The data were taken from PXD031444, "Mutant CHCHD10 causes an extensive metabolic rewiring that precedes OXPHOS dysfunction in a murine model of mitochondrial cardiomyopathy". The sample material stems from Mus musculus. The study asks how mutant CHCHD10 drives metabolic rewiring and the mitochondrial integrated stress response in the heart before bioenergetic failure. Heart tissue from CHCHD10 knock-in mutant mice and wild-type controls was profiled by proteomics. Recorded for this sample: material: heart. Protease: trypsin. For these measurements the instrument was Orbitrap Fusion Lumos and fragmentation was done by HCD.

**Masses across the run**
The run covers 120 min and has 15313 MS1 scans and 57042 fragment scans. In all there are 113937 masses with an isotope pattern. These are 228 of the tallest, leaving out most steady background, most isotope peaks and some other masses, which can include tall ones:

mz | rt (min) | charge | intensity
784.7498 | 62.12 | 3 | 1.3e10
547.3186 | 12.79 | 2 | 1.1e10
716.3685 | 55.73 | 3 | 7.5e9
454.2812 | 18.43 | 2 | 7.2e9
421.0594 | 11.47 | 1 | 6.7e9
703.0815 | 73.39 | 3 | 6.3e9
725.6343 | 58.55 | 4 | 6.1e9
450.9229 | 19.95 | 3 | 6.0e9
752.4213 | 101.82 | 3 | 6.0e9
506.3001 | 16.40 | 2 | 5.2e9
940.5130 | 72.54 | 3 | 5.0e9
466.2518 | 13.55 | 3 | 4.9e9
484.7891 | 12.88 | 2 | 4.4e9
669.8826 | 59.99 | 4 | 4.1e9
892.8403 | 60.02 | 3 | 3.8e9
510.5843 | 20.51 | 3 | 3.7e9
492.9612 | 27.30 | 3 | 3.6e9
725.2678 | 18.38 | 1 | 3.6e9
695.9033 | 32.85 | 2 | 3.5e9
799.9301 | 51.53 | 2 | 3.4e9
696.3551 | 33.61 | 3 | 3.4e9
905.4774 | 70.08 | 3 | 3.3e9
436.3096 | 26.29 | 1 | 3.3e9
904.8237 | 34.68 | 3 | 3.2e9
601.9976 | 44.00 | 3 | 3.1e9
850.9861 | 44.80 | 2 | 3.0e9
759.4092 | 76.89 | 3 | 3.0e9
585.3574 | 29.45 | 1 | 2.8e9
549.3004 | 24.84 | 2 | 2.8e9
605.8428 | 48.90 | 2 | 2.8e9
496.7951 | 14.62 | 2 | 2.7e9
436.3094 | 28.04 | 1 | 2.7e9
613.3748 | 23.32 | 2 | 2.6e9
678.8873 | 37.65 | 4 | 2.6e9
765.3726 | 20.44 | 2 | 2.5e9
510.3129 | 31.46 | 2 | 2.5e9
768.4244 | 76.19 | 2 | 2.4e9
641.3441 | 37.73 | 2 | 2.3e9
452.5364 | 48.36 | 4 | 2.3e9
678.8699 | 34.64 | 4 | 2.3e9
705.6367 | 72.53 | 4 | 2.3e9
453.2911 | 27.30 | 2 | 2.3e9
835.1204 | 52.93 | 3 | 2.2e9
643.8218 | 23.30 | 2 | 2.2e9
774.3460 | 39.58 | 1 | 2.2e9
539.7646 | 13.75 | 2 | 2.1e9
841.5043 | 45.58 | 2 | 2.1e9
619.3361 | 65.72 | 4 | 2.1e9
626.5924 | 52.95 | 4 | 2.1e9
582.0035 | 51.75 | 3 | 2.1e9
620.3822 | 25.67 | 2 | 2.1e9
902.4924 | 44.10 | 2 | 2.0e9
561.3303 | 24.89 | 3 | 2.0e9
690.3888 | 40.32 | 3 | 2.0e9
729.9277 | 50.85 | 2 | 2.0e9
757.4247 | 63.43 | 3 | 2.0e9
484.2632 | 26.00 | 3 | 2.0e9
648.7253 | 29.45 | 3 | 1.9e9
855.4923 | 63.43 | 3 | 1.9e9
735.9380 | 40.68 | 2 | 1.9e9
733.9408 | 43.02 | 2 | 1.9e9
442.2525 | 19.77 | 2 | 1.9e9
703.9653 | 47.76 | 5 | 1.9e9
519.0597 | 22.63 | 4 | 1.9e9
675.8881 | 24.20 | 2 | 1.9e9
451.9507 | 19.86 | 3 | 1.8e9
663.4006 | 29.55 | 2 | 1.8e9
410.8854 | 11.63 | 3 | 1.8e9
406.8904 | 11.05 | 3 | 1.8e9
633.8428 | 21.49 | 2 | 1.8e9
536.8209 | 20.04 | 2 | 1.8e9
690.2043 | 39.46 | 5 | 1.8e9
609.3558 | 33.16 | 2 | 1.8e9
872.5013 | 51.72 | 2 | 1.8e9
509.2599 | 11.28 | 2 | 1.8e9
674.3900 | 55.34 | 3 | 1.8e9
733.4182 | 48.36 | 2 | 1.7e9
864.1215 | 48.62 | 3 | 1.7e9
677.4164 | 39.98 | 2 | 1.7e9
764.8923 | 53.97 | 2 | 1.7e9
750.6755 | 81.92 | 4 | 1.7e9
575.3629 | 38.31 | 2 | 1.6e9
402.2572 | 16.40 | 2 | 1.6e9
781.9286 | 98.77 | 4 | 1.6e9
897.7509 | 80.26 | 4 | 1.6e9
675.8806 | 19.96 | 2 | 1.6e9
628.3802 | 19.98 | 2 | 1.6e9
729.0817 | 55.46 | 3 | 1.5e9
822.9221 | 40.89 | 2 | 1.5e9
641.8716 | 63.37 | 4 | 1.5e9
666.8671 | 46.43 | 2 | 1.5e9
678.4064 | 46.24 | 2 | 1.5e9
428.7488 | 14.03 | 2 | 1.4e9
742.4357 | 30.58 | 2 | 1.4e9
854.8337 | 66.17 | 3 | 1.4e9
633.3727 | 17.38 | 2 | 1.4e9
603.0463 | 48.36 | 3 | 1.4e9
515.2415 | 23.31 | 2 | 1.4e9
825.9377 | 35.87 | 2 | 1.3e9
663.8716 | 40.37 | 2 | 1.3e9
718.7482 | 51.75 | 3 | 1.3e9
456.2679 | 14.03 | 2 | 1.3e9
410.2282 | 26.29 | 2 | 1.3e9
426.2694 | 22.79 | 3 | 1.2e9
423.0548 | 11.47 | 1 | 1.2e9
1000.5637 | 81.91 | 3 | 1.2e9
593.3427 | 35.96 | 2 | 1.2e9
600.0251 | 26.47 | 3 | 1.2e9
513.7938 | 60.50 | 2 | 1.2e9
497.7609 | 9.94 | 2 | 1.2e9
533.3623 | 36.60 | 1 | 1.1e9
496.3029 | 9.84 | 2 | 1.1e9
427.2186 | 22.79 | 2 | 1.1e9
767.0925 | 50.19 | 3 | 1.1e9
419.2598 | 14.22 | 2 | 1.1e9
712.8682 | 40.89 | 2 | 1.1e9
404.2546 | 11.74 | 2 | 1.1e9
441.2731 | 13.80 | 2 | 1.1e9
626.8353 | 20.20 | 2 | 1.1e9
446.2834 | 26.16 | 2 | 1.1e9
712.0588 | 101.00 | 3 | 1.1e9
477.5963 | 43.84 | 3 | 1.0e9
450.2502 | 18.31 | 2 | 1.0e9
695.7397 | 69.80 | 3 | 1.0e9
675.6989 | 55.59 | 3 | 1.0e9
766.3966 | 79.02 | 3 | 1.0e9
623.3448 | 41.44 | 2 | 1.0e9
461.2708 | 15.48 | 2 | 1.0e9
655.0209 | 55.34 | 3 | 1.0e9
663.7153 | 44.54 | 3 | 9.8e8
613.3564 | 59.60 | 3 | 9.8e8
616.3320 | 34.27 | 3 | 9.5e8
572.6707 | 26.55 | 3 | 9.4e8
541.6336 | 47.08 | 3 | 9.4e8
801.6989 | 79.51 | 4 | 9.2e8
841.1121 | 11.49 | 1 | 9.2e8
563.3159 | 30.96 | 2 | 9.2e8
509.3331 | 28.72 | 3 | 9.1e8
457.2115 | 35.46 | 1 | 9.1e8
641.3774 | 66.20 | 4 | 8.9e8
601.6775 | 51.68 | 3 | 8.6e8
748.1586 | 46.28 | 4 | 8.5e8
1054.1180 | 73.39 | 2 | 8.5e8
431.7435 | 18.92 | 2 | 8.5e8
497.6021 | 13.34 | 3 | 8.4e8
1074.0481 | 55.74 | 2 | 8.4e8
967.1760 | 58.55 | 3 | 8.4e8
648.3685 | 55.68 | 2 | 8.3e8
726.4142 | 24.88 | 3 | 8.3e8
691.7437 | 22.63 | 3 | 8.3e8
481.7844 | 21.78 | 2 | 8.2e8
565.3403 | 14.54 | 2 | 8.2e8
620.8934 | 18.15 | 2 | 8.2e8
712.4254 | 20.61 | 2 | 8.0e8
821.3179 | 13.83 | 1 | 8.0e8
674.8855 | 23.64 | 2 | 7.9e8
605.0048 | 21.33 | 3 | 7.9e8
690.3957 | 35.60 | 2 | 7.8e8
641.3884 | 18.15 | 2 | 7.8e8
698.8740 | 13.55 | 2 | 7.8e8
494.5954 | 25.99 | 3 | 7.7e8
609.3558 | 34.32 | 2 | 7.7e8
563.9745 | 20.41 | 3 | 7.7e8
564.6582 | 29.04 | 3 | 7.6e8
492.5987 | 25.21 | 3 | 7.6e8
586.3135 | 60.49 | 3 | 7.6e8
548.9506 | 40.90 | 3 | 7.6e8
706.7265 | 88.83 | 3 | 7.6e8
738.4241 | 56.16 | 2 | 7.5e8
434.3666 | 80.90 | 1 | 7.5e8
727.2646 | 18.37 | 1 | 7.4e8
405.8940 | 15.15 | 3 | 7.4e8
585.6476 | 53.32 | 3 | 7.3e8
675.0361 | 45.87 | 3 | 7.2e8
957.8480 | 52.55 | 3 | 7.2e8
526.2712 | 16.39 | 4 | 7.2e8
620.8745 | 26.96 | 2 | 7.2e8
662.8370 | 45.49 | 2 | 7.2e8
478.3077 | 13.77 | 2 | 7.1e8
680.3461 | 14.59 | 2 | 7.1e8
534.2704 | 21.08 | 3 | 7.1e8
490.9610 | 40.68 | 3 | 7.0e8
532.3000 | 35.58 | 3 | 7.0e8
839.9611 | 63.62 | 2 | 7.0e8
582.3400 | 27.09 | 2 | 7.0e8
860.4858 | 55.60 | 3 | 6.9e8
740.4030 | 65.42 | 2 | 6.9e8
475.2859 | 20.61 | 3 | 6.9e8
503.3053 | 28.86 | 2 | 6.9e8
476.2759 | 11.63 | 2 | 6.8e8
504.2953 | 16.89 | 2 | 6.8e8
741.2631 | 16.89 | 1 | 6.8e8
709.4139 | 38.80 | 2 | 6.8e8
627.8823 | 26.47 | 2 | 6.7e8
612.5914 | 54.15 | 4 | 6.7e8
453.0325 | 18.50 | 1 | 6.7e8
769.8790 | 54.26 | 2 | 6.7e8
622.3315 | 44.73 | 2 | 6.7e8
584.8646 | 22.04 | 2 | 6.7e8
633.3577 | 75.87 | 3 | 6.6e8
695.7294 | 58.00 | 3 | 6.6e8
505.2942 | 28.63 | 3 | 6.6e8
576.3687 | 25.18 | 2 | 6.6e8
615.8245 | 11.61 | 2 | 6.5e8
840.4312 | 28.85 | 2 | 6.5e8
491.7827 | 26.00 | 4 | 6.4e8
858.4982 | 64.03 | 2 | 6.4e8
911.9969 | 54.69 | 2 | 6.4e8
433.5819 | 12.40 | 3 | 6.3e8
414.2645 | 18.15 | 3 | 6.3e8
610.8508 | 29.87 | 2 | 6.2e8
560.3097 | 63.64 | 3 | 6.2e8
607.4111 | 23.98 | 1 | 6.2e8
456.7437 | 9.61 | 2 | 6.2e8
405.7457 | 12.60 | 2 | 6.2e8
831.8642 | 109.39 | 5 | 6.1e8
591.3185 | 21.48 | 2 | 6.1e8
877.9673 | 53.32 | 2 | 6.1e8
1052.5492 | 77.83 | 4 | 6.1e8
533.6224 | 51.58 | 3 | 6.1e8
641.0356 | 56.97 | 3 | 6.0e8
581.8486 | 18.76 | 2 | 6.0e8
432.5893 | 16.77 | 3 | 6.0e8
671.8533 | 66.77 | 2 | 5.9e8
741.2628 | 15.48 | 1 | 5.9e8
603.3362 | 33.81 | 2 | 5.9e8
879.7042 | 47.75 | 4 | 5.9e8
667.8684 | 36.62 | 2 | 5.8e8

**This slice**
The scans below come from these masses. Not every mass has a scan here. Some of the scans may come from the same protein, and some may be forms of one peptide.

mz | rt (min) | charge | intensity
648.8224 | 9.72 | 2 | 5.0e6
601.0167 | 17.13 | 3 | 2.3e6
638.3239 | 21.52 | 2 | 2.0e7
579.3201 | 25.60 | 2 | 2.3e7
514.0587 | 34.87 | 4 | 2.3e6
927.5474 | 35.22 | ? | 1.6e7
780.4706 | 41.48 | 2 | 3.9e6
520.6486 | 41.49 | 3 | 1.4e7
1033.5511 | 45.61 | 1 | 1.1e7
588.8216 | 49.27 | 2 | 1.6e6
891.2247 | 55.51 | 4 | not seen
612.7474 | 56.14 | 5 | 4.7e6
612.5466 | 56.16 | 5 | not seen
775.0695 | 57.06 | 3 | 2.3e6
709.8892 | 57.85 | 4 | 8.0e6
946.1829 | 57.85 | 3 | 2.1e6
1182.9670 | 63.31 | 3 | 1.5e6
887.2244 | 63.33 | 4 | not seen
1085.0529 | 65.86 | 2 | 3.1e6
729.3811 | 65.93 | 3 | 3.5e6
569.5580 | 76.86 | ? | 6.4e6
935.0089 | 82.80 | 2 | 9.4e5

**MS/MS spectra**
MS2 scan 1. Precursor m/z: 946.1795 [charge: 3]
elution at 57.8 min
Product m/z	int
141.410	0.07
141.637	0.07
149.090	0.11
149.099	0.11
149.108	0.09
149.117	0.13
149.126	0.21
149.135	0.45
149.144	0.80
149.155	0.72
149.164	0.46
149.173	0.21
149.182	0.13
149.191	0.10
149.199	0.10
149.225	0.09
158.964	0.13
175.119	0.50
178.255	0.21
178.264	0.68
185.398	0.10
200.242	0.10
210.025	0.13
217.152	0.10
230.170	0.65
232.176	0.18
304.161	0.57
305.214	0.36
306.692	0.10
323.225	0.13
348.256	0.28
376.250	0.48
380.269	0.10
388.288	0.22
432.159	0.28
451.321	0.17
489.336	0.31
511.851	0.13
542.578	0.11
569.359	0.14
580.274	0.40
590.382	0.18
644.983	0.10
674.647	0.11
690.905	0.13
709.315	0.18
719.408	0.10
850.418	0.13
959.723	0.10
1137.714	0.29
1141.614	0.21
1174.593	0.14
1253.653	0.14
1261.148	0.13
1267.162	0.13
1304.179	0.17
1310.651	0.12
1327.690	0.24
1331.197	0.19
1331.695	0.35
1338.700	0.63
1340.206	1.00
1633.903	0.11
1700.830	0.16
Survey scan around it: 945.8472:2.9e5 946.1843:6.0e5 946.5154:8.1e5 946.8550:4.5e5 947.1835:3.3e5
First choice: [+304.2071]-AITK[+304.2071]DENEWK[+304.2071]EFEQ[+0.9840]R (99%)
Protein: Protein CDV3 (Cdv3, Q4VAA2)
Peak annotations: 175.119 (y1); 304.161 (y2); 305.214 (intact tag); 348.256 (a1); 376.250 (b1); 489.336 (b2); 511.851 (b4²⁺); 569.359 (b5²⁺); 580.274 (y4); 590.382 (b3); 690.905 (b7²⁺); 709.315 (y5); 850.418 (y10²⁺); 1137.714 (b5); 1141.614 (y6); 1174.593 (y13²⁺); 1310.651 (y7-NH3); 1327.690 (y7); 1331.695 (b14²⁺)

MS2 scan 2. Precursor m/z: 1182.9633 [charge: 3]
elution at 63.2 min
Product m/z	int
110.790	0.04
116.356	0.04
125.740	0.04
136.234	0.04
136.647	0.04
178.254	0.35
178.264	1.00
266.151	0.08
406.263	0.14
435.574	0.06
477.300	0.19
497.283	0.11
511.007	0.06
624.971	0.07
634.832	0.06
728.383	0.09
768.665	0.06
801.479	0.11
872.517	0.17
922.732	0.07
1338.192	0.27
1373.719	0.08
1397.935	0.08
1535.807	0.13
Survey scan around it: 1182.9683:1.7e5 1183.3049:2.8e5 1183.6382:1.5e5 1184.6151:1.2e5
First choice: [+304.2071]-TAPVQAPPAPVTVTETPEPAMPSGVYRPPGAR as its M+1 isotope (35%) / anything else (65%)
Protein: Protein CDV3 (Cdv3, Q4VAA2), if the peptide is right
Peak annotations: 266.151 (internal APP); 406.263 (b1); 477.300 (b2); 497.283 (y5); 728.383 (y14²⁺); 801.479 (b5); 872.517 (b6)

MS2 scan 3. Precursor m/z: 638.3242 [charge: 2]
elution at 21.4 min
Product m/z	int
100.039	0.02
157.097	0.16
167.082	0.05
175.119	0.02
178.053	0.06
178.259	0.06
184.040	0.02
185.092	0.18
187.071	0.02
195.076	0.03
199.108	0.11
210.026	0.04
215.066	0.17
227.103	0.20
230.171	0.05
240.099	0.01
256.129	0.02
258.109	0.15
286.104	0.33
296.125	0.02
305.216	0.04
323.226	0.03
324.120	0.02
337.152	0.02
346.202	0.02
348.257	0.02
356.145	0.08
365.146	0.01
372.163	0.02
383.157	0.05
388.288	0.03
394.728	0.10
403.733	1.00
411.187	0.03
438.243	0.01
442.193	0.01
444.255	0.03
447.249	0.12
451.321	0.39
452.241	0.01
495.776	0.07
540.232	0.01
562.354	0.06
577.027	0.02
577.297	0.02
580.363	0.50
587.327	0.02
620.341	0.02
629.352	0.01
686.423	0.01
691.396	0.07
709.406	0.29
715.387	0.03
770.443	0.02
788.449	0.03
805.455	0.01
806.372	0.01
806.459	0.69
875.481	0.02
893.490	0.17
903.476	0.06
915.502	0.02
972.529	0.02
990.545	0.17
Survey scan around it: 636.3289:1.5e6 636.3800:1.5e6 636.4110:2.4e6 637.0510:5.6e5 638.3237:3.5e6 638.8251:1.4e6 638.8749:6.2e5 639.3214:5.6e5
First choice: [+42.0106]-GDAPSPEEK[+304.2071] (99%)
Protein: Tyrosine--tRNA ligase, cytoplasmic (Yars1, Q91WQ3)
Peak annotations: 100.039 (b1); 157.097 (internal PS-CO); 167.082 (internal PS-H2O); 185.092 (internal PS); 187.071 (a2); 199.108 (internal PE-CO); 215.066 (b2); 227.103 (internal PE); 256.129 (internal APS); 258.109 (a3); 286.104 (b3); 305.216 (intact tag); 356.145 (internal PEE); 365.146 (b4-H2O); 383.157 (b4); 394.728 (y4-H2O²⁺); 403.733 (y4²⁺); 411.187 (internal PSPE); 438.243 (y5-H2O²⁺); 447.249 (y5²⁺); 451.321 (y1); 495.776 (y6²⁺); 540.232 (internal PSPEE); 562.354 (y2-H2O); 580.363 (y2); 691.396 (y3-H2O); 709.406 (y3); 788.449 (y4-H2O); 806.459 (y4); 875.481 (y5-H2O); 893.490 (y5); 972.529 (y6-H2O); 990.545 (y6)

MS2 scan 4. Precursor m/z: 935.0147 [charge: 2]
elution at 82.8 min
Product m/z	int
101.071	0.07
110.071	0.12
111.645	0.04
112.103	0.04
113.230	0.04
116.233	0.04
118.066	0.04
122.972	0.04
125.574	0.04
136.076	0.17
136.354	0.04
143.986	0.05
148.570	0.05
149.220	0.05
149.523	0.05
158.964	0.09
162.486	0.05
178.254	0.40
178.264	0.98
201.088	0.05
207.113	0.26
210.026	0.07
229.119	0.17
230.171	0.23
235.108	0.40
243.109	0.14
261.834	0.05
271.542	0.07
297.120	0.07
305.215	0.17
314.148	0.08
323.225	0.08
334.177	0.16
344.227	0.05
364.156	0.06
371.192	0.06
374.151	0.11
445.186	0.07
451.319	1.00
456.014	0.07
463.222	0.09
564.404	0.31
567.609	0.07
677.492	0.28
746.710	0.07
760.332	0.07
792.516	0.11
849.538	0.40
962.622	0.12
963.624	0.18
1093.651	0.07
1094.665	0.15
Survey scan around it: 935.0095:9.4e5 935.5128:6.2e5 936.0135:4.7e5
First choice: AYVEANQMLGDLIK[+304.2071] (99%)
Protein: Pyruvate carboxylase, mitochondrial (Pc, Q05920)
Peak annotations: 101.071 (imm(Q)); 136.076 (imm(Y)); 201.088 (internal EA); 207.113 (a2); 229.119 (internal VE); 235.108 (b2); 243.109 (internal NQ); 305.215 (intact tag); 314.148 (internal ANQ); 334.177 (b3); 374.151 (internal NQM); 445.186 (internal ANQM); 451.319 (y1); 463.222 (b4); 564.404 (y2); 677.492 (y3); 792.516 (y4); 849.538 (y5); 962.622 (y6)

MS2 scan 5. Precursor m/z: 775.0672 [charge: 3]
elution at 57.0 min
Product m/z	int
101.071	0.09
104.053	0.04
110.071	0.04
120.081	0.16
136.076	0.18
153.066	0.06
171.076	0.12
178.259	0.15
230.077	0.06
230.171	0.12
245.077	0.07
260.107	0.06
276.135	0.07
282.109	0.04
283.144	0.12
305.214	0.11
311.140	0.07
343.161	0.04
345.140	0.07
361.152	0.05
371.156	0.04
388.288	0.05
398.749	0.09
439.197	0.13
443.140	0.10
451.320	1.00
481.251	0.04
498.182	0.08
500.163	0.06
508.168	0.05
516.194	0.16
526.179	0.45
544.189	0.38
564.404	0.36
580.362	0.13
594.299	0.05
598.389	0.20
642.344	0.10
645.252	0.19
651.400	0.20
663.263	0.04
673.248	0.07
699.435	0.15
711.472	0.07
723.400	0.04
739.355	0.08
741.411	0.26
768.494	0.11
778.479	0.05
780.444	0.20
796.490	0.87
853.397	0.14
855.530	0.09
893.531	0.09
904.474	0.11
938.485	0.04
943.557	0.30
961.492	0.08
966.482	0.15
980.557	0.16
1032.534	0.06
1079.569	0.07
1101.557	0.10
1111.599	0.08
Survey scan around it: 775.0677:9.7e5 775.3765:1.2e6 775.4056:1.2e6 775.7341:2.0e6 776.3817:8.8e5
First choice: unassigned

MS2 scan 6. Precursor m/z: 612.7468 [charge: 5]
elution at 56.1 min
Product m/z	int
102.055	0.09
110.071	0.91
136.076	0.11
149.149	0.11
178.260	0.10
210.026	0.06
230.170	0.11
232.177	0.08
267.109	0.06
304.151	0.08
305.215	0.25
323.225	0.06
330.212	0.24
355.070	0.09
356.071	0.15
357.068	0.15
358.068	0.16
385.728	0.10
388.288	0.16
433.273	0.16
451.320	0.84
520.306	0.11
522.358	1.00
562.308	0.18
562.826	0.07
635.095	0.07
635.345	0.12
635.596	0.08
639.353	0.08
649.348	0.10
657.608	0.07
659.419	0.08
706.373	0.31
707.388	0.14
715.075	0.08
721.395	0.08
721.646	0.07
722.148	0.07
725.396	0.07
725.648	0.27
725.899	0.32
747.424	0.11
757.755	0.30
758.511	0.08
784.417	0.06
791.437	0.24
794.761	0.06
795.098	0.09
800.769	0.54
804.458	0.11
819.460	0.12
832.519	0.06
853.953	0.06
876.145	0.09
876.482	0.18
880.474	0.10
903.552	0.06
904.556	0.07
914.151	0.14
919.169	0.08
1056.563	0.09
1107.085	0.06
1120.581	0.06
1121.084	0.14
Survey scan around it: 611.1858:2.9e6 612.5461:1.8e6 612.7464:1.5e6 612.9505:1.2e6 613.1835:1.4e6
First choice: [+304.2071]-QSEGLTK[+304.2071]EYDRLLEEHAK[+304.2071] as its M+1 isotope (99%)
Protein: B-cell receptor-associated protein 31 (Bcap31, Q61335)
Peak annotations: 102.055 (imm(E)); 110.071 (imm(H)); 136.076 (imm(Y)); 267.109 (internal EH); 305.215 (intact tag); 330.212 (y3²⁺); 385.728 (y4-H2O²⁺); 433.273 (b1); 451.320 (y1); 520.306 (b2); 522.358 (y2); 639.353 (b11³⁺); 649.348 (b3); 659.419 (y3); 706.373 (b4); 747.424 (y13³⁺); 757.755 (b14³⁺); 800.769 (b15³⁺); 819.460 (b5); 853.953 (y11²⁺); 876.145 (y17³⁺); 876.482 (y17³⁺ 13C); 880.474 (b10²⁺)

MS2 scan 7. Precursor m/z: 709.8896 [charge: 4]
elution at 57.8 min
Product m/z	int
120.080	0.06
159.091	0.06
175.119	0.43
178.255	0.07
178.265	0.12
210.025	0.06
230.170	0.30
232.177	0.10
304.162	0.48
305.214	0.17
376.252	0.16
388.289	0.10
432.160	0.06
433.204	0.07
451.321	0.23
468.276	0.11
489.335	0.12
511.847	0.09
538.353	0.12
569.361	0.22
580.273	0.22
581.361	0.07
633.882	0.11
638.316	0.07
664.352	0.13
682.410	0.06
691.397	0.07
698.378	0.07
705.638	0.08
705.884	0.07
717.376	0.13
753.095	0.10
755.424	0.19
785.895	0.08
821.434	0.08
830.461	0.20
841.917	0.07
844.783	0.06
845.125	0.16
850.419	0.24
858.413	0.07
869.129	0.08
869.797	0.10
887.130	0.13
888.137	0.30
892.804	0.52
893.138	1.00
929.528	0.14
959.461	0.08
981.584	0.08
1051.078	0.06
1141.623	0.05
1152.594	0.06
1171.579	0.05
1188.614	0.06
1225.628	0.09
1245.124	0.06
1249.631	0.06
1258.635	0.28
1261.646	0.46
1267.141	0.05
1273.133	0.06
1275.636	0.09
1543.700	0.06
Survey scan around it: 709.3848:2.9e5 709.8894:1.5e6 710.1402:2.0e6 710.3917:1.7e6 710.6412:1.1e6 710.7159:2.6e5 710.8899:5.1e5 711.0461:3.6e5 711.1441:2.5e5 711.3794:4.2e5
The same neutral mass as scan 1, in a different charge state and at about the same time. Recurring here: that scan's b2, b4²⁺, b5²⁺, y1, y2, y4, y6 and y10²⁺.
First choice: [+304.2071]-AITK[+304.2071]DENEWK[+304.2071]EFEQ[+0.9840]R (99%)
Protein: Protein CDV3 (Cdv3, Q4VAA2)
Peak annotations: 120.080 (imm(F)); 159.091 (imm(W)); 175.119 (y1); 304.162 (y2); 305.214 (intact tag); 376.252 (b1); 433.204 (y3); 489.335 (b2); 511.847 (b4²⁺); 569.361 (b5²⁺); 580.273 (y4); 633.882 (b6²⁺); 664.352 (y7²⁺); 705.638 (prec-NH3⁴⁺); 705.884 (prec-NH3⁴⁺ 13C); 753.095 (b11³⁺); 755.424 (b8²⁺); 785.895 (y9²⁺); 845.125 (b13³⁺); 850.419 (y10²⁺); 888.137 (b14³⁺); 1141.623 (y6)

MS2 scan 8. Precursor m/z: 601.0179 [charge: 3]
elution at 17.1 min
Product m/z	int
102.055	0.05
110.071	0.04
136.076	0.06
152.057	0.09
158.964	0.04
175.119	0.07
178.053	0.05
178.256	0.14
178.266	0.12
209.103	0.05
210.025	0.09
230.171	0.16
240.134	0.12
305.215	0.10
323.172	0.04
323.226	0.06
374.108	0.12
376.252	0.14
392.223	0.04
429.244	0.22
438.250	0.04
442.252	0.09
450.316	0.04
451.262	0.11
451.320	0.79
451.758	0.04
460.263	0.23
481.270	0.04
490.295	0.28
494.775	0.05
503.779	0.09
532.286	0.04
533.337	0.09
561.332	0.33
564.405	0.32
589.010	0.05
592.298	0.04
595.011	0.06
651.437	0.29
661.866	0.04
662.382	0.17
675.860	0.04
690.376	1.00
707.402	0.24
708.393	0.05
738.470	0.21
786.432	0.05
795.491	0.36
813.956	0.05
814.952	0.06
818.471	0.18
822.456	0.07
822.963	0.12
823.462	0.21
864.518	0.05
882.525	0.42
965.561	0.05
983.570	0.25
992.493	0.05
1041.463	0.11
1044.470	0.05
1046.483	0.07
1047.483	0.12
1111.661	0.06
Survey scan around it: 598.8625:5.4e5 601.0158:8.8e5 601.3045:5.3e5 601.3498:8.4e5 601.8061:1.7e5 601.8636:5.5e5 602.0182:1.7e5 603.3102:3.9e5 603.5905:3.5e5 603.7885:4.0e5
First choice: ANAEK[+304.2071]TSGSSIK[+304.2071] (99%)
Protein: ATP synthase F(1) complex subunit epsilon, mitochondrial (Atp5f1e, P56382)
Peak annotations: 102.055 (imm(E)); 305.215 (intact tag); 451.262 (b6-H2O²⁺); 451.320 (y1); 460.263 (b6²⁺); 494.775 (b7-H2O²⁺); 503.779 (b7²⁺); 532.286 (b8²⁺); 564.405 (y2); 595.011 (prec-H2O³⁺); 651.437 (y3); 675.860 (b11²⁺); 738.470 (y4); 795.491 (y5); 818.471 (b5); 864.518 (y6-H2O); 882.525 (y6); 965.561 (y7-H2O); 983.570 (y7)

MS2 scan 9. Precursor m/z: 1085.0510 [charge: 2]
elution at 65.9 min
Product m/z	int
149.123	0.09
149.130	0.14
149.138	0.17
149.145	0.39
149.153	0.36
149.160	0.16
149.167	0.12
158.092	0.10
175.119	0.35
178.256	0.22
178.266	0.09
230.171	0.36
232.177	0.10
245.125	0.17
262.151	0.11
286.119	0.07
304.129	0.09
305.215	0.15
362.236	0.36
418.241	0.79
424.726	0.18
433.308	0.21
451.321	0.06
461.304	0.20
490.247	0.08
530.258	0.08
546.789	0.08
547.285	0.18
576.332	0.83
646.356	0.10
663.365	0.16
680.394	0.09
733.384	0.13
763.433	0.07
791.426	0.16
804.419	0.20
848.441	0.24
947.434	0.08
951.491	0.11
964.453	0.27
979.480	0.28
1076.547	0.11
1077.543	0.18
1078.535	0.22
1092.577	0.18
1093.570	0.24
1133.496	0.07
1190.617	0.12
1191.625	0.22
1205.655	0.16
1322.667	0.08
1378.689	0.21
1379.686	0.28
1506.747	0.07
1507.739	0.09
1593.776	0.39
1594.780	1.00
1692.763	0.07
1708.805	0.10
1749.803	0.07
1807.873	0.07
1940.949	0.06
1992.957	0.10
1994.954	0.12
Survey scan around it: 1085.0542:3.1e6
First choice: [+304.2071]-GVDSQGMLLC[+57.0215]ASVEGVSR (99%)
Protein: Tyrosine--tRNA ligase, cytoplasmic (Yars1, Q91WQ3)
Peak annotations: 158.092 (y1-NH3); 175.119 (y1); 245.125 (y2-NH3); 262.151 (y2); 305.215 (intact tag); 362.236 (b1); 418.241 (y4); 433.308 (a2); 461.304 (b2); 530.258 (y5-NH3); 547.285 (y5); 576.332 (b3); 646.356 (y6); 663.365 (b4); 733.384 (y7); 763.433 (a5); 791.426 (b5); 804.419 (y8); 848.441 (b6); 947.434 (y9-NH3); 951.491 (a7); 964.453 (y9); 979.480 (b7); 1076.547 (prec-NH3²⁺); 1077.543 (y10); 1092.577 (b8); 1190.617 (y11); 1205.655 (b9); 1378.689 (y13); 1379.686 (y13 13C); 1506.747 (y14); 1507.739 (y14 13C); 1593.776 (y15); 1708.805 (y16); 1807.873 (y17)

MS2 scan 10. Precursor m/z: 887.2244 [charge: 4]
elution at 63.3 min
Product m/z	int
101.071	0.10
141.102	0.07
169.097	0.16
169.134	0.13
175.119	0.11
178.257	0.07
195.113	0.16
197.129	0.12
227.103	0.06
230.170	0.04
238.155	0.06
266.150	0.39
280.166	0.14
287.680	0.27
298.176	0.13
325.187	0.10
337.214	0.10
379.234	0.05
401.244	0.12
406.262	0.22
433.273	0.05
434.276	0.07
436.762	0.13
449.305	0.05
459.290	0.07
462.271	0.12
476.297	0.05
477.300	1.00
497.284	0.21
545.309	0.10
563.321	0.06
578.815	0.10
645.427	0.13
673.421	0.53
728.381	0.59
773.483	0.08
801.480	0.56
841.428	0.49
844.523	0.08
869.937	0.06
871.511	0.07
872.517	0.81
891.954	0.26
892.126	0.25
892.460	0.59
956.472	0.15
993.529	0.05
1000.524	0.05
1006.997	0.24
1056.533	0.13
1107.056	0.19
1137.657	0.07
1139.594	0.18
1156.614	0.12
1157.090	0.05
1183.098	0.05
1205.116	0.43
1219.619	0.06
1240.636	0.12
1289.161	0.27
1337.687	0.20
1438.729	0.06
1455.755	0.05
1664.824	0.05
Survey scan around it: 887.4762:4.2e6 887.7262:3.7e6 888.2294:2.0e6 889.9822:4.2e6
First choice: [+304.2071]-TAPVQAPPAPVTVTETPEPAMPSGVYRPPGAR (99%)
Protein: Protein CDV3 (Cdv3, Q4VAA2)
Peak annotations: 101.071 (imm(Q)); 141.102 (internal AP-CO); 169.097 (internal AP); 169.134 (internal PV-CO); 175.119 (y1); 195.113 (internal PP); 197.129 (internal PV); 227.103 (internal PE); 266.150 (internal APP); 280.166 (internal PVT-H2O); 298.176 (internal PVT); 325.187 (internal PVQ); 406.262 (b1); 449.305 (a2); 459.290 (b2-H2O); 462.271 (internal PPAPV); 477.300 (b2); 497.284 (y5); 563.321 (internal PPAPVT); 578.815 (y11²⁺); 645.427 (a4); 673.421 (b4); 728.381 (y14²⁺); 773.483 (a5); 801.480 (b5); 841.428 (y16²⁺); 844.523 (a6); 872.517 (b6); 891.954 (y17²⁺); 892.126 (y26³⁺); 892.460 (y26³⁺ 13C); 956.472 (y18²⁺); 1006.997 (y19²⁺); 1056.533 (y20²⁺); 1107.056 (y21²⁺); 1137.657 (b9); 1139.594 (y11-NH3); 1156.614 (y11); 1205.116 (y23²⁺); 1240.636 (y24²⁺); 1289.161 (y25²⁺); 1337.687 (y26²⁺); 1438.729 (y14-NH3); 1455.755 (y14); 1664.824 (y16-NH3)

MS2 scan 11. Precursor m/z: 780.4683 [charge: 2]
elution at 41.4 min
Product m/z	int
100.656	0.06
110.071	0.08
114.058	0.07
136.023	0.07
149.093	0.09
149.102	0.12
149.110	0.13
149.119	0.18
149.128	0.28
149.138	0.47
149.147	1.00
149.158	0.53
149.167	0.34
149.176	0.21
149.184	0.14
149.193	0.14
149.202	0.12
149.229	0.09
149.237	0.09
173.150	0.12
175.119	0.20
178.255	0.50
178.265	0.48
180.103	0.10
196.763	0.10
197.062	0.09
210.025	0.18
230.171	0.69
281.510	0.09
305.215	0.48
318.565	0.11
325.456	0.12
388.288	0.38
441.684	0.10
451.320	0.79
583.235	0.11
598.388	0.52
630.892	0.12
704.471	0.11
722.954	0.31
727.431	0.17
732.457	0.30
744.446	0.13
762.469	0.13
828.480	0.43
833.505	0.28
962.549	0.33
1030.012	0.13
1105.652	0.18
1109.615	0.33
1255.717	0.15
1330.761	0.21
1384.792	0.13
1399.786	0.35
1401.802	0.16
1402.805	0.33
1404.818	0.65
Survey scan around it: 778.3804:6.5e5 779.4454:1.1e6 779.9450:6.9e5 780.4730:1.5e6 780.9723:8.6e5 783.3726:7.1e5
First choice: DALK[+304.2071]TEFK[+304.2071] (99%)
Protein: ATP synthase F(1) complex subunit epsilon, mitochondrial (Atp5f1e, P56382)
Peak annotations: 305.215 (intact tag); 451.320 (y1); 598.388 (y2); 630.892 (y5²⁺); 722.954 (y7²⁺); 727.431 (y3); 732.457 (b4); 828.480 (y4); 833.505 (b5); 962.549 (b6); 1109.615 (b7)

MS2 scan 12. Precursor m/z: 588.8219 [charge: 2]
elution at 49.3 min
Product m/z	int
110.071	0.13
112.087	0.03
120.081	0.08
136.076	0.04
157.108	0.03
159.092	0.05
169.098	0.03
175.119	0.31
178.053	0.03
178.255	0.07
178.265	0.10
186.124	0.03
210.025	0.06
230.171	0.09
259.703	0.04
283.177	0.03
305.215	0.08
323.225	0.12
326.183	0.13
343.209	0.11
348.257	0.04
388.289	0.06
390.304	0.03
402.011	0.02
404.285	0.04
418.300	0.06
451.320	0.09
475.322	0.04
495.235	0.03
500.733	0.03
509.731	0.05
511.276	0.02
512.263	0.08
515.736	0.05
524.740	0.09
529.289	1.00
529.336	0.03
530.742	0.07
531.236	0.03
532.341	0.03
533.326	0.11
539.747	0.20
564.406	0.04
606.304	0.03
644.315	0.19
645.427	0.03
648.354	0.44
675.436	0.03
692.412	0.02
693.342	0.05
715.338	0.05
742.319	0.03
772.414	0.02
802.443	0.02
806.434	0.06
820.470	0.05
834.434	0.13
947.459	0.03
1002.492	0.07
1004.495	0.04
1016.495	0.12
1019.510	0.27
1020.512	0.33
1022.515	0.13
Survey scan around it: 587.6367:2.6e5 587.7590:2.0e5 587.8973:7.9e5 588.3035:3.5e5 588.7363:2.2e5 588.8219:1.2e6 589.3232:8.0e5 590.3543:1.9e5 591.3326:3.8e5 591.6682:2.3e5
First choice: [+304.2071]-LDDWPAR (99%)
Protein: Interferon-induced protein with tetratricopeptide repeats 2 (Ifit2, Q64112)
Peak annotations: 112.087 (imm(R-NH3)); 157.108 (y1-H2O); 159.092 (imm(W)); 169.098 (internal PA); 175.119 (y1); 305.215 (intact tag); 326.183 (y3-NH3); 343.209 (y3); 390.304 (a1); 418.300 (b1); 511.276 (y4-H2O); 512.263 (y4-NH3); 529.289 (y4); 533.326 (b2); 644.315 (y5); 648.354 (b3); 742.319 (y6-NH3); 806.434 (a4); 834.434 (b4)

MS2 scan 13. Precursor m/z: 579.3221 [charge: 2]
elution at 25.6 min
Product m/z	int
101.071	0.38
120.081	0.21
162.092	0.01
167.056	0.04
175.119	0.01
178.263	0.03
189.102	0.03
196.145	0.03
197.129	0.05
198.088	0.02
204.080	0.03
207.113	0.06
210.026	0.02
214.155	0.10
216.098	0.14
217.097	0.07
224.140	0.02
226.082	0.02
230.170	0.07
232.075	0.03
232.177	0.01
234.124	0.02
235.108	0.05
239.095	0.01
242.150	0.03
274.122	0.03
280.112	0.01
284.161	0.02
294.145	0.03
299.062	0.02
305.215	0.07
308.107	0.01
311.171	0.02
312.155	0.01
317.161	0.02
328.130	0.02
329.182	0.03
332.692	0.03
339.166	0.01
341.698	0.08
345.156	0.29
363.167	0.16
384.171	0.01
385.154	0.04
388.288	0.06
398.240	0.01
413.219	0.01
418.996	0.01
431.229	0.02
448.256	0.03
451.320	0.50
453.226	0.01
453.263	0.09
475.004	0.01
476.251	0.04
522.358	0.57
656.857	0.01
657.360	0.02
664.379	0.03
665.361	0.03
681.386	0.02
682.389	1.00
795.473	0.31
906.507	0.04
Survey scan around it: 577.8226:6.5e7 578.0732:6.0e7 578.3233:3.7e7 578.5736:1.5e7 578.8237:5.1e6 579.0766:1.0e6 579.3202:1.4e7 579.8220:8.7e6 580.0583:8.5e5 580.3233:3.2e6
First choice: FSQIC[+57.0215]AK[+304.2071] (98%)
Protein: ATP synthase F(1) complex subunit epsilon, mitochondrial (Atp5f1e, P56382)
Peak annotations: 101.071 (imm(Q)); 120.081 (imm(F)); 198.088 (internal SQ-H2O); 204.080 (internal C[+57.0215]A-CO); 207.113 (a2); 214.155 (internal QI-CO); 216.098 (internal SQ); 217.097 (b2-H2O); 232.075 (internal C[+57.0215]A); 235.108 (b2); 242.150 (internal QI); 274.122 (internal IC[+57.0215]); 305.215 (intact tag); 311.171 (internal SQI-H2O); 329.182 (internal SQI); 345.156 (b3-H2O); 363.167 (b3); 398.240 (y4²⁺); 448.256 (a4); 451.320 (y1); 476.251 (b4); 522.358 (y2); 664.379 (y3-H2O); 665.361 (y3-NH3); 682.389 (y3); 795.473 (y4); 906.507 (y5-NH3)

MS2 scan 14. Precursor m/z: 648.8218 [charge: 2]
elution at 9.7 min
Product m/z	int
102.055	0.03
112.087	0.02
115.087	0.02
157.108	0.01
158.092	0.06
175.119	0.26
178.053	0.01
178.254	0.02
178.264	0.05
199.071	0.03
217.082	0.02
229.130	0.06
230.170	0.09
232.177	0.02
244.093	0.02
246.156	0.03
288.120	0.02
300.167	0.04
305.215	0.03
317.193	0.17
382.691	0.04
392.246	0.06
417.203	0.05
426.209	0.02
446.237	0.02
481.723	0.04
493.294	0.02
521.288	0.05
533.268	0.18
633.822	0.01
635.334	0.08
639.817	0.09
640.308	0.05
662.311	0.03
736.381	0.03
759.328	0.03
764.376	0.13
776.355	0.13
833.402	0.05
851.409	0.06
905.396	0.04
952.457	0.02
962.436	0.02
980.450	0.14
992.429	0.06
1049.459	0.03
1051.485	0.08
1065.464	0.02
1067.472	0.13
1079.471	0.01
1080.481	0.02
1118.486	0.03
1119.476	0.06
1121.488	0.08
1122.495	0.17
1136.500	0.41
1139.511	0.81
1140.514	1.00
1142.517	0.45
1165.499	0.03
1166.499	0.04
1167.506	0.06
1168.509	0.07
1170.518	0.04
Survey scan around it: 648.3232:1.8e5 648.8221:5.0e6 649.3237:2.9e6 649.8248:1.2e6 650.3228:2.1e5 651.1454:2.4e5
First choice: [+304.2071]-SENESEAAR (99%)
Protein: Vacuolar protein sorting-associated protein 4B (Vps4b, P46467)
Peak annotations: 102.055 (imm(E)); 112.087 (imm(R-NH3)); 157.108 (y1-H2O); 158.092 (y1-NH3); 175.119 (y1); 229.130 (y2-NH3); 246.156 (y2); 288.120 (internal SEA); 300.167 (y3-NH3); 305.215 (intact tag); 317.193 (y3); 392.246 (b1); 446.237 (y4); 493.294 (a2); 521.288 (b2); 533.268 (y5); 635.334 (b3); 639.817 (prec-H2O²⁺); 640.308 (prec-NH3²⁺); 662.311 (y6); 736.381 (a4); 759.328 (y7-NH3); 764.376 (b4); 776.355 (y7); 833.402 (b5-H2O); 851.409 (b5); 905.396 (y8); 952.457 (a6); 962.436 (b6-H2O); 980.450 (b6); 1051.485 (b7)

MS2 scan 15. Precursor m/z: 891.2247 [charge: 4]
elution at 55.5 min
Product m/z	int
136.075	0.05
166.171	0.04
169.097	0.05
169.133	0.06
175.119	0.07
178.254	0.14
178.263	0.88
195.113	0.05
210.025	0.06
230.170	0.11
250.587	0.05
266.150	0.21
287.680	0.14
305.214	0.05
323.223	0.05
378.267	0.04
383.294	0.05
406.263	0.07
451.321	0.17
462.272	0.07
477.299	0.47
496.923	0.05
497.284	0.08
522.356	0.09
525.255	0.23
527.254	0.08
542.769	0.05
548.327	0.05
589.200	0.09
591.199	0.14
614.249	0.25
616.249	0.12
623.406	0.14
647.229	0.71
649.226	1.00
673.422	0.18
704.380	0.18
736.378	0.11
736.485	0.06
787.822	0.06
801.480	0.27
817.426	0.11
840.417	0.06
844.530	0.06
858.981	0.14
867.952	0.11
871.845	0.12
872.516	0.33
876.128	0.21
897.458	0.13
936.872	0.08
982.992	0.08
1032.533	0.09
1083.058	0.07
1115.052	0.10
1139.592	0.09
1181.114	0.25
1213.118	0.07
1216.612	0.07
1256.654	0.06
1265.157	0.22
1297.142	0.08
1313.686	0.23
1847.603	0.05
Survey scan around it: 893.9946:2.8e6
Against scan 10, the neutral mass is about 16.00 Da heavier. Shared peaks include scan 10's b1, b2, b4, b5, b6, y1 and y5. Moved by the same mass, divided by the ion's charge: scan 10's y14²⁺ to 736.378, y21²⁺ to 1115.052, y23²⁺ to 1213.118, y26³⁺ to 897.458.
First choice: [+304.2071]-TAPVQAPPAPVTVTETPEPAM[+15.9949]PSGVYRPPGAR (90%)
Protein: Protein CDV3 (Cdv3, Q4VAA2)
Peak annotations: 136.075 (imm(Y)); 175.119 (y1); 266.150 (internal APP); 305.214 (intact tag); 378.267 (a1); 406.263 (b1); 462.272 (internal PPAPV); 477.299 (b2); 497.284 (y5); 673.422 (b4); 704.380 (y14-CH4SO²⁺); 736.378 (y14²⁺); 801.480 (b5); 840.417 (y16-H2O²⁺); 872.516 (b6); 897.458 (y26³⁺); 1083.058 (y21-CH4SO²⁺); 1115.052 (y21²⁺); 1139.592 (y11-NH3); 1181.114 (y23-CH4SO²⁺); 1213.118 (y23²⁺)

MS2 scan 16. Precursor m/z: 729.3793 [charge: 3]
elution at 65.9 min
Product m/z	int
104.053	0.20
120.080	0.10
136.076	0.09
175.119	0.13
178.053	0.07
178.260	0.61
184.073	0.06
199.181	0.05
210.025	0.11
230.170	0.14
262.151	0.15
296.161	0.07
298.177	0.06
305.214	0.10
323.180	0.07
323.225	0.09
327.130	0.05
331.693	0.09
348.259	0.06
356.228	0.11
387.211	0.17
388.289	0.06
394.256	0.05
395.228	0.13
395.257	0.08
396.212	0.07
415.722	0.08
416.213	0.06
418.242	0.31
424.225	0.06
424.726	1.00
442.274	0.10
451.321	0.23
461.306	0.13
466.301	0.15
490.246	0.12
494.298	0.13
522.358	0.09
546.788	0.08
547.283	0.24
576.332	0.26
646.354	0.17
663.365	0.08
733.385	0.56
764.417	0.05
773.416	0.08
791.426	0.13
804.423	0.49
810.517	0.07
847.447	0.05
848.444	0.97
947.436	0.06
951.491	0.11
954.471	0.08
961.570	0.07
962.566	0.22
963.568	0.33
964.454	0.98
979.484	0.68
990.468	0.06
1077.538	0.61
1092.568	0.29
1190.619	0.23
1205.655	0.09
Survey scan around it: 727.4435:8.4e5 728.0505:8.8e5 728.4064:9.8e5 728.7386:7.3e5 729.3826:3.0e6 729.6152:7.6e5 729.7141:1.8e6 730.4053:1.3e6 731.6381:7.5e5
First choice: [+304.2071]-GVDSQGM[+15.9949]LLC[+57.0215]ASVEGVSR as its M+1 isotope (90%)
Protein: Tyrosine--tRNA ligase, cytoplasmic (Yars1, Q91WQ3)
Peak annotations: 104.053 (imm(M)); 175.119 (y1); 262.151 (y2); 305.214 (intact tag); 418.242 (y4); 461.306 (b2); 547.283 (y5); 576.332 (b3); 646.354 (y6); 663.365 (b4); 733.385 (y7); 773.416 (b5-H2O); 791.426 (b5); 804.423 (y8); 848.444 (b6); 947.436 (y9-NH3); 964.454 (y9); 1077.538 (y10); 1190.619 (y11)

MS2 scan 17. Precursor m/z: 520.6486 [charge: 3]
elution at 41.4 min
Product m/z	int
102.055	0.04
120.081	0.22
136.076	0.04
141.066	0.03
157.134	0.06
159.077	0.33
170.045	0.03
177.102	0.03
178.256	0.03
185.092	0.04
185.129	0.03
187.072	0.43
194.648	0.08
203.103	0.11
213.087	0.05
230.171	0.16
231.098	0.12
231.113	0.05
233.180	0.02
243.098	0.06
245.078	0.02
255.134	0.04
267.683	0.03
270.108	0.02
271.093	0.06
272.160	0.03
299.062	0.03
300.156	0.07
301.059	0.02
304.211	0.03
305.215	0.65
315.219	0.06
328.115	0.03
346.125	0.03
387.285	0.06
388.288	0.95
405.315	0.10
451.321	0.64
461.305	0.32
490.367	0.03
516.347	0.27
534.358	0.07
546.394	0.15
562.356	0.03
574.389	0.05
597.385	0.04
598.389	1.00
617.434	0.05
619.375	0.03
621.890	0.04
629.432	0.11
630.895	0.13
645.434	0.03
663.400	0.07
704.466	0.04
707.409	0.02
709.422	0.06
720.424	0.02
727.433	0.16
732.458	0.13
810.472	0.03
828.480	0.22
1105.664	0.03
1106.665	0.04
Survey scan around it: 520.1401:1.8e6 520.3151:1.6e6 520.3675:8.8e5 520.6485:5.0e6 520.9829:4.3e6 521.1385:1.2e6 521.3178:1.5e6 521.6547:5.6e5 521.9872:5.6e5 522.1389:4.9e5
Same neutral mass as scan 11, at another charge and at about the same time. Shared peaks include that scan's b4, y1, y2, y3, y4 and y5²⁺.
First choice: DALK[+304.2071]TEFK[+304.2071] (99%)
Protein: ATP synthase F(1) complex subunit epsilon, mitochondrial (Atp5f1e, P56382)
Peak annotations: 102.055 (imm(E)); 120.081 (imm(F)); 157.134 (internal AL-CO); 159.077 (a2); 185.129 (internal AL); 187.072 (b2); 203.103 (internal TE-CO); 213.087 (internal TE-H2O); 231.098 (internal TE); 272.160 (a3); 300.156 (b3); 305.215 (intact tag); 451.321 (y1); 516.347 (internal K[+304.2071]T-H2O); 534.358 (internal K[+304.2071]T); 546.394 (internal LK[+304.2071]); 598.389 (y2); 617.434 (internal ALK[+304.2071]); 621.890 (y5-H2O²⁺); 630.895 (y5²⁺); 663.400 (internal K[+304.2071]TE); 704.466 (a4); 709.422 (y3-H2O); 727.433 (y3); 732.458 (b4); 810.472 (y4-H2O); 828.480 (y4)

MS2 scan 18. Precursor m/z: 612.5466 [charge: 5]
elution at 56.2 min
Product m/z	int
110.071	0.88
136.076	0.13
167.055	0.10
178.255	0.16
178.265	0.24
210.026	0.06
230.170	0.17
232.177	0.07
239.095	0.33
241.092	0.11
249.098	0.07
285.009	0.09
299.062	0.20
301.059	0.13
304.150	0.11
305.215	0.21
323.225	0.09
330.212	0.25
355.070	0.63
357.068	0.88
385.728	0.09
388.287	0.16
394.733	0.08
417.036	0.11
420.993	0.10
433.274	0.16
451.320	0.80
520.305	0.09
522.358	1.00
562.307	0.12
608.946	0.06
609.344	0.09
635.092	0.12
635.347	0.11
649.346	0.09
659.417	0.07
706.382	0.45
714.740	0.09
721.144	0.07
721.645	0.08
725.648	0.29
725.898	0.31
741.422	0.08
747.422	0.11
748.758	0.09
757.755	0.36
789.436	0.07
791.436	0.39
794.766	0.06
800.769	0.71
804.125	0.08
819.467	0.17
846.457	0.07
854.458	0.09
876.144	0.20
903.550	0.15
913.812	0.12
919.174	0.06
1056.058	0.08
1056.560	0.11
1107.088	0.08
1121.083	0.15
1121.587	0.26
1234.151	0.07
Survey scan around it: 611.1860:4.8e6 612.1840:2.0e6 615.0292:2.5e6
First choice: [+304.2071]-QSEGLTK[+304.2071]EYDRLLEEHAK[+304.2071] (99%)
Protein: B-cell receptor-associated protein 31 (Bcap31, Q61335)
Peak annotations: 110.071 (imm(H)); 136.076 (imm(Y)); 305.215 (intact tag); 330.212 (y3²⁺); 385.728 (y4-H2O²⁺); 394.733 (y4²⁺); 433.274 (b1); 451.320 (y1); 520.305 (b2); 522.358 (y2); 608.946 (prec-H2O⁵⁺); 649.346 (b3); 659.417 (y3); 714.740 (b13³⁺); 741.422 (b8²⁺); 747.422 (y13³⁺); 757.755 (b14³⁺); 789.436 (y10²⁺); 800.769 (b15³⁺); 804.125 (y15³⁺); 846.457 (b16³⁺); 876.144 (y17³⁺)

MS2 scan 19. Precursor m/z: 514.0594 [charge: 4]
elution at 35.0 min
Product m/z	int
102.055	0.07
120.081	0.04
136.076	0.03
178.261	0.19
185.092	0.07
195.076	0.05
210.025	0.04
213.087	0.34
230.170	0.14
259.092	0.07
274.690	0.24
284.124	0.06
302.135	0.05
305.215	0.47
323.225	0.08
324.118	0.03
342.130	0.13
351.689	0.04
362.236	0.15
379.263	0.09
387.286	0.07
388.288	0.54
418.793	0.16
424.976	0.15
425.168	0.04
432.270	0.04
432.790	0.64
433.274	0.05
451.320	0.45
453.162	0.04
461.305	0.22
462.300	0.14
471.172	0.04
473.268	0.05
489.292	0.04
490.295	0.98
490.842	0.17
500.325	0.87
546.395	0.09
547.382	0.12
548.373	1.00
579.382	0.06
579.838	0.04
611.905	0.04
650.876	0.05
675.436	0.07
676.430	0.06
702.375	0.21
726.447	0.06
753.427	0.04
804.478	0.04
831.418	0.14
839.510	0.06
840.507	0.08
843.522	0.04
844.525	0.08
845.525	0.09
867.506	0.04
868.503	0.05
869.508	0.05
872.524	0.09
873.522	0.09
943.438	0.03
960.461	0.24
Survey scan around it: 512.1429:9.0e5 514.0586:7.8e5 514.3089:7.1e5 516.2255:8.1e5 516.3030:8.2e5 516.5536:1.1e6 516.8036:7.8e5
First choice: [+304.2071]-GQPDEELK[+304.2071]PK[+304.2071] (99%)
Protein: Tyrosine--tRNA ligase, cytoplasmic (Yars1, Q91WQ3)
Peak annotations: 102.055 (imm(E)); 185.092 (internal PD-CO); 213.087 (internal PD); 259.092 (internal EE); 274.690 (y2²⁺); 305.215 (intact tag); 324.118 (internal PDE-H2O); 342.130 (internal PDE); 362.236 (b1); 451.320 (y1); 462.300 (a2); 471.172 (internal PDEE); 473.268 (b2-NH3); 490.295 (b2); 490.842 (y3²⁺); 546.395 (internal LK[+304.2071]); 547.382 (y4²⁺); 548.373 (y2); 611.905 (y5²⁺); 675.436 (internal ELK[+304.2071]); 676.430 (y6²⁺); 702.375 (b4); 753.427 (b8²⁺); 804.478 (internal EELK[+304.2071]); 831.418 (b5); 943.438 (b6-NH3); 960.461 (b6)

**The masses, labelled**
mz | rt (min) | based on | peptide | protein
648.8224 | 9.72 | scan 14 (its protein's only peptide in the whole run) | [+304.2071]-SENESEAAR | Vps4b (rests on one peptide)
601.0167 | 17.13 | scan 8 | ANAEK[+304.2071]TSGSSIK[+304.2071] | Atp5f1e
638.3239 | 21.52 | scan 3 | [+42.0106]-GDAPSPEEK[+304.2071] | Yars1
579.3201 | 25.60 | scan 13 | FSQIC[+57.0215]AK[+304.2071] | Atp5f1e
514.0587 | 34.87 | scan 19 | [+304.2071]-GQPDEELK[+304.2071]PK[+304.2071] | Yars1
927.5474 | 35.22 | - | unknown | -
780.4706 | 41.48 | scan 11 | DALK[+304.2071]TEFK[+304.2071] | Atp5f1e
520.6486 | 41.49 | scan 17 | DALK[+304.2071]TEFK[+304.2071] | Atp5f1e
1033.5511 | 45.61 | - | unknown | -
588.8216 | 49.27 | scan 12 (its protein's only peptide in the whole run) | [+304.2071]-LDDWPAR | Ifit2 (rests on one peptide)
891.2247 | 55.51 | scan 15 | [+304.2071]-TAPVQAPPAPVTVTETPEPAM[+15.9949]PSGVYRPPGAR | Cdv3
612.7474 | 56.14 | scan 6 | [+304.2071]-QSEGLTK[+304.2071]EYDRLLEEHAK[+304.2071] as its M+1 isotope | Bcap31
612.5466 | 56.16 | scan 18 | [+304.2071]-QSEGLTK[+304.2071]EYDRLLEEHAK[+304.2071] | Bcap31
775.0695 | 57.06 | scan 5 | unknown | -
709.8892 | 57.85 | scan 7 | [+304.2071]-AITK[+304.2071]DENEWK[+304.2071]EFEQ[+0.9840]R | Cdv3
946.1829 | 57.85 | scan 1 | [+304.2071]-AITK[+304.2071]DENEWK[+304.2071]EFEQ[+0.9840]R | Cdv3
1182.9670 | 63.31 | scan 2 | [+304.2071]-TAPVQAPPAPVTVTETPEPAMPSGVYRPPGAR as its M+1 isotope (only a guess) | Cdv3, if the peptide is right
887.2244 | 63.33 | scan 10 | [+304.2071]-TAPVQAPPAPVTVTETPEPAMPSGVYRPPGAR | Cdv3
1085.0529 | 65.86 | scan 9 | [+304.2071]-GVDSQGMLLC[+57.0215]ASVEGVSR | Yars1
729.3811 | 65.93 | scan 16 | [+304.2071]-GVDSQGM[+15.9949]LLC[+57.0215]ASVEGVSR as its M+1 isotope | Yars1
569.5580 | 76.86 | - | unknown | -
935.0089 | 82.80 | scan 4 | AYVEANQMLGDLIK[+304.2071] | Pc

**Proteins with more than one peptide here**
- Scans 1, 7, 10 and 15: 2 peptides of Protein CDV3 (Cdv3, Q4VAA2). These scans cover residues 102-116 and 167-198 of its 281 residues. Scan 2 may belong here too.
- Scans 3, 9, 16 and 19: 3 peptides of Tyrosine--tRNA ligase, cytoplasmic (Yars1, Q91WQ3). These scans cover residues 2-10, 433-450 and 475-484 of its 528 residues.
- Scans 8, 11, 13 and 17: 3 peptides of ATP synthase F(1) complex subunit epsilon, mitochondrial (Atp5f1e, P56382). These scans cover residues 15-21 and 25-44 of its 52 residues.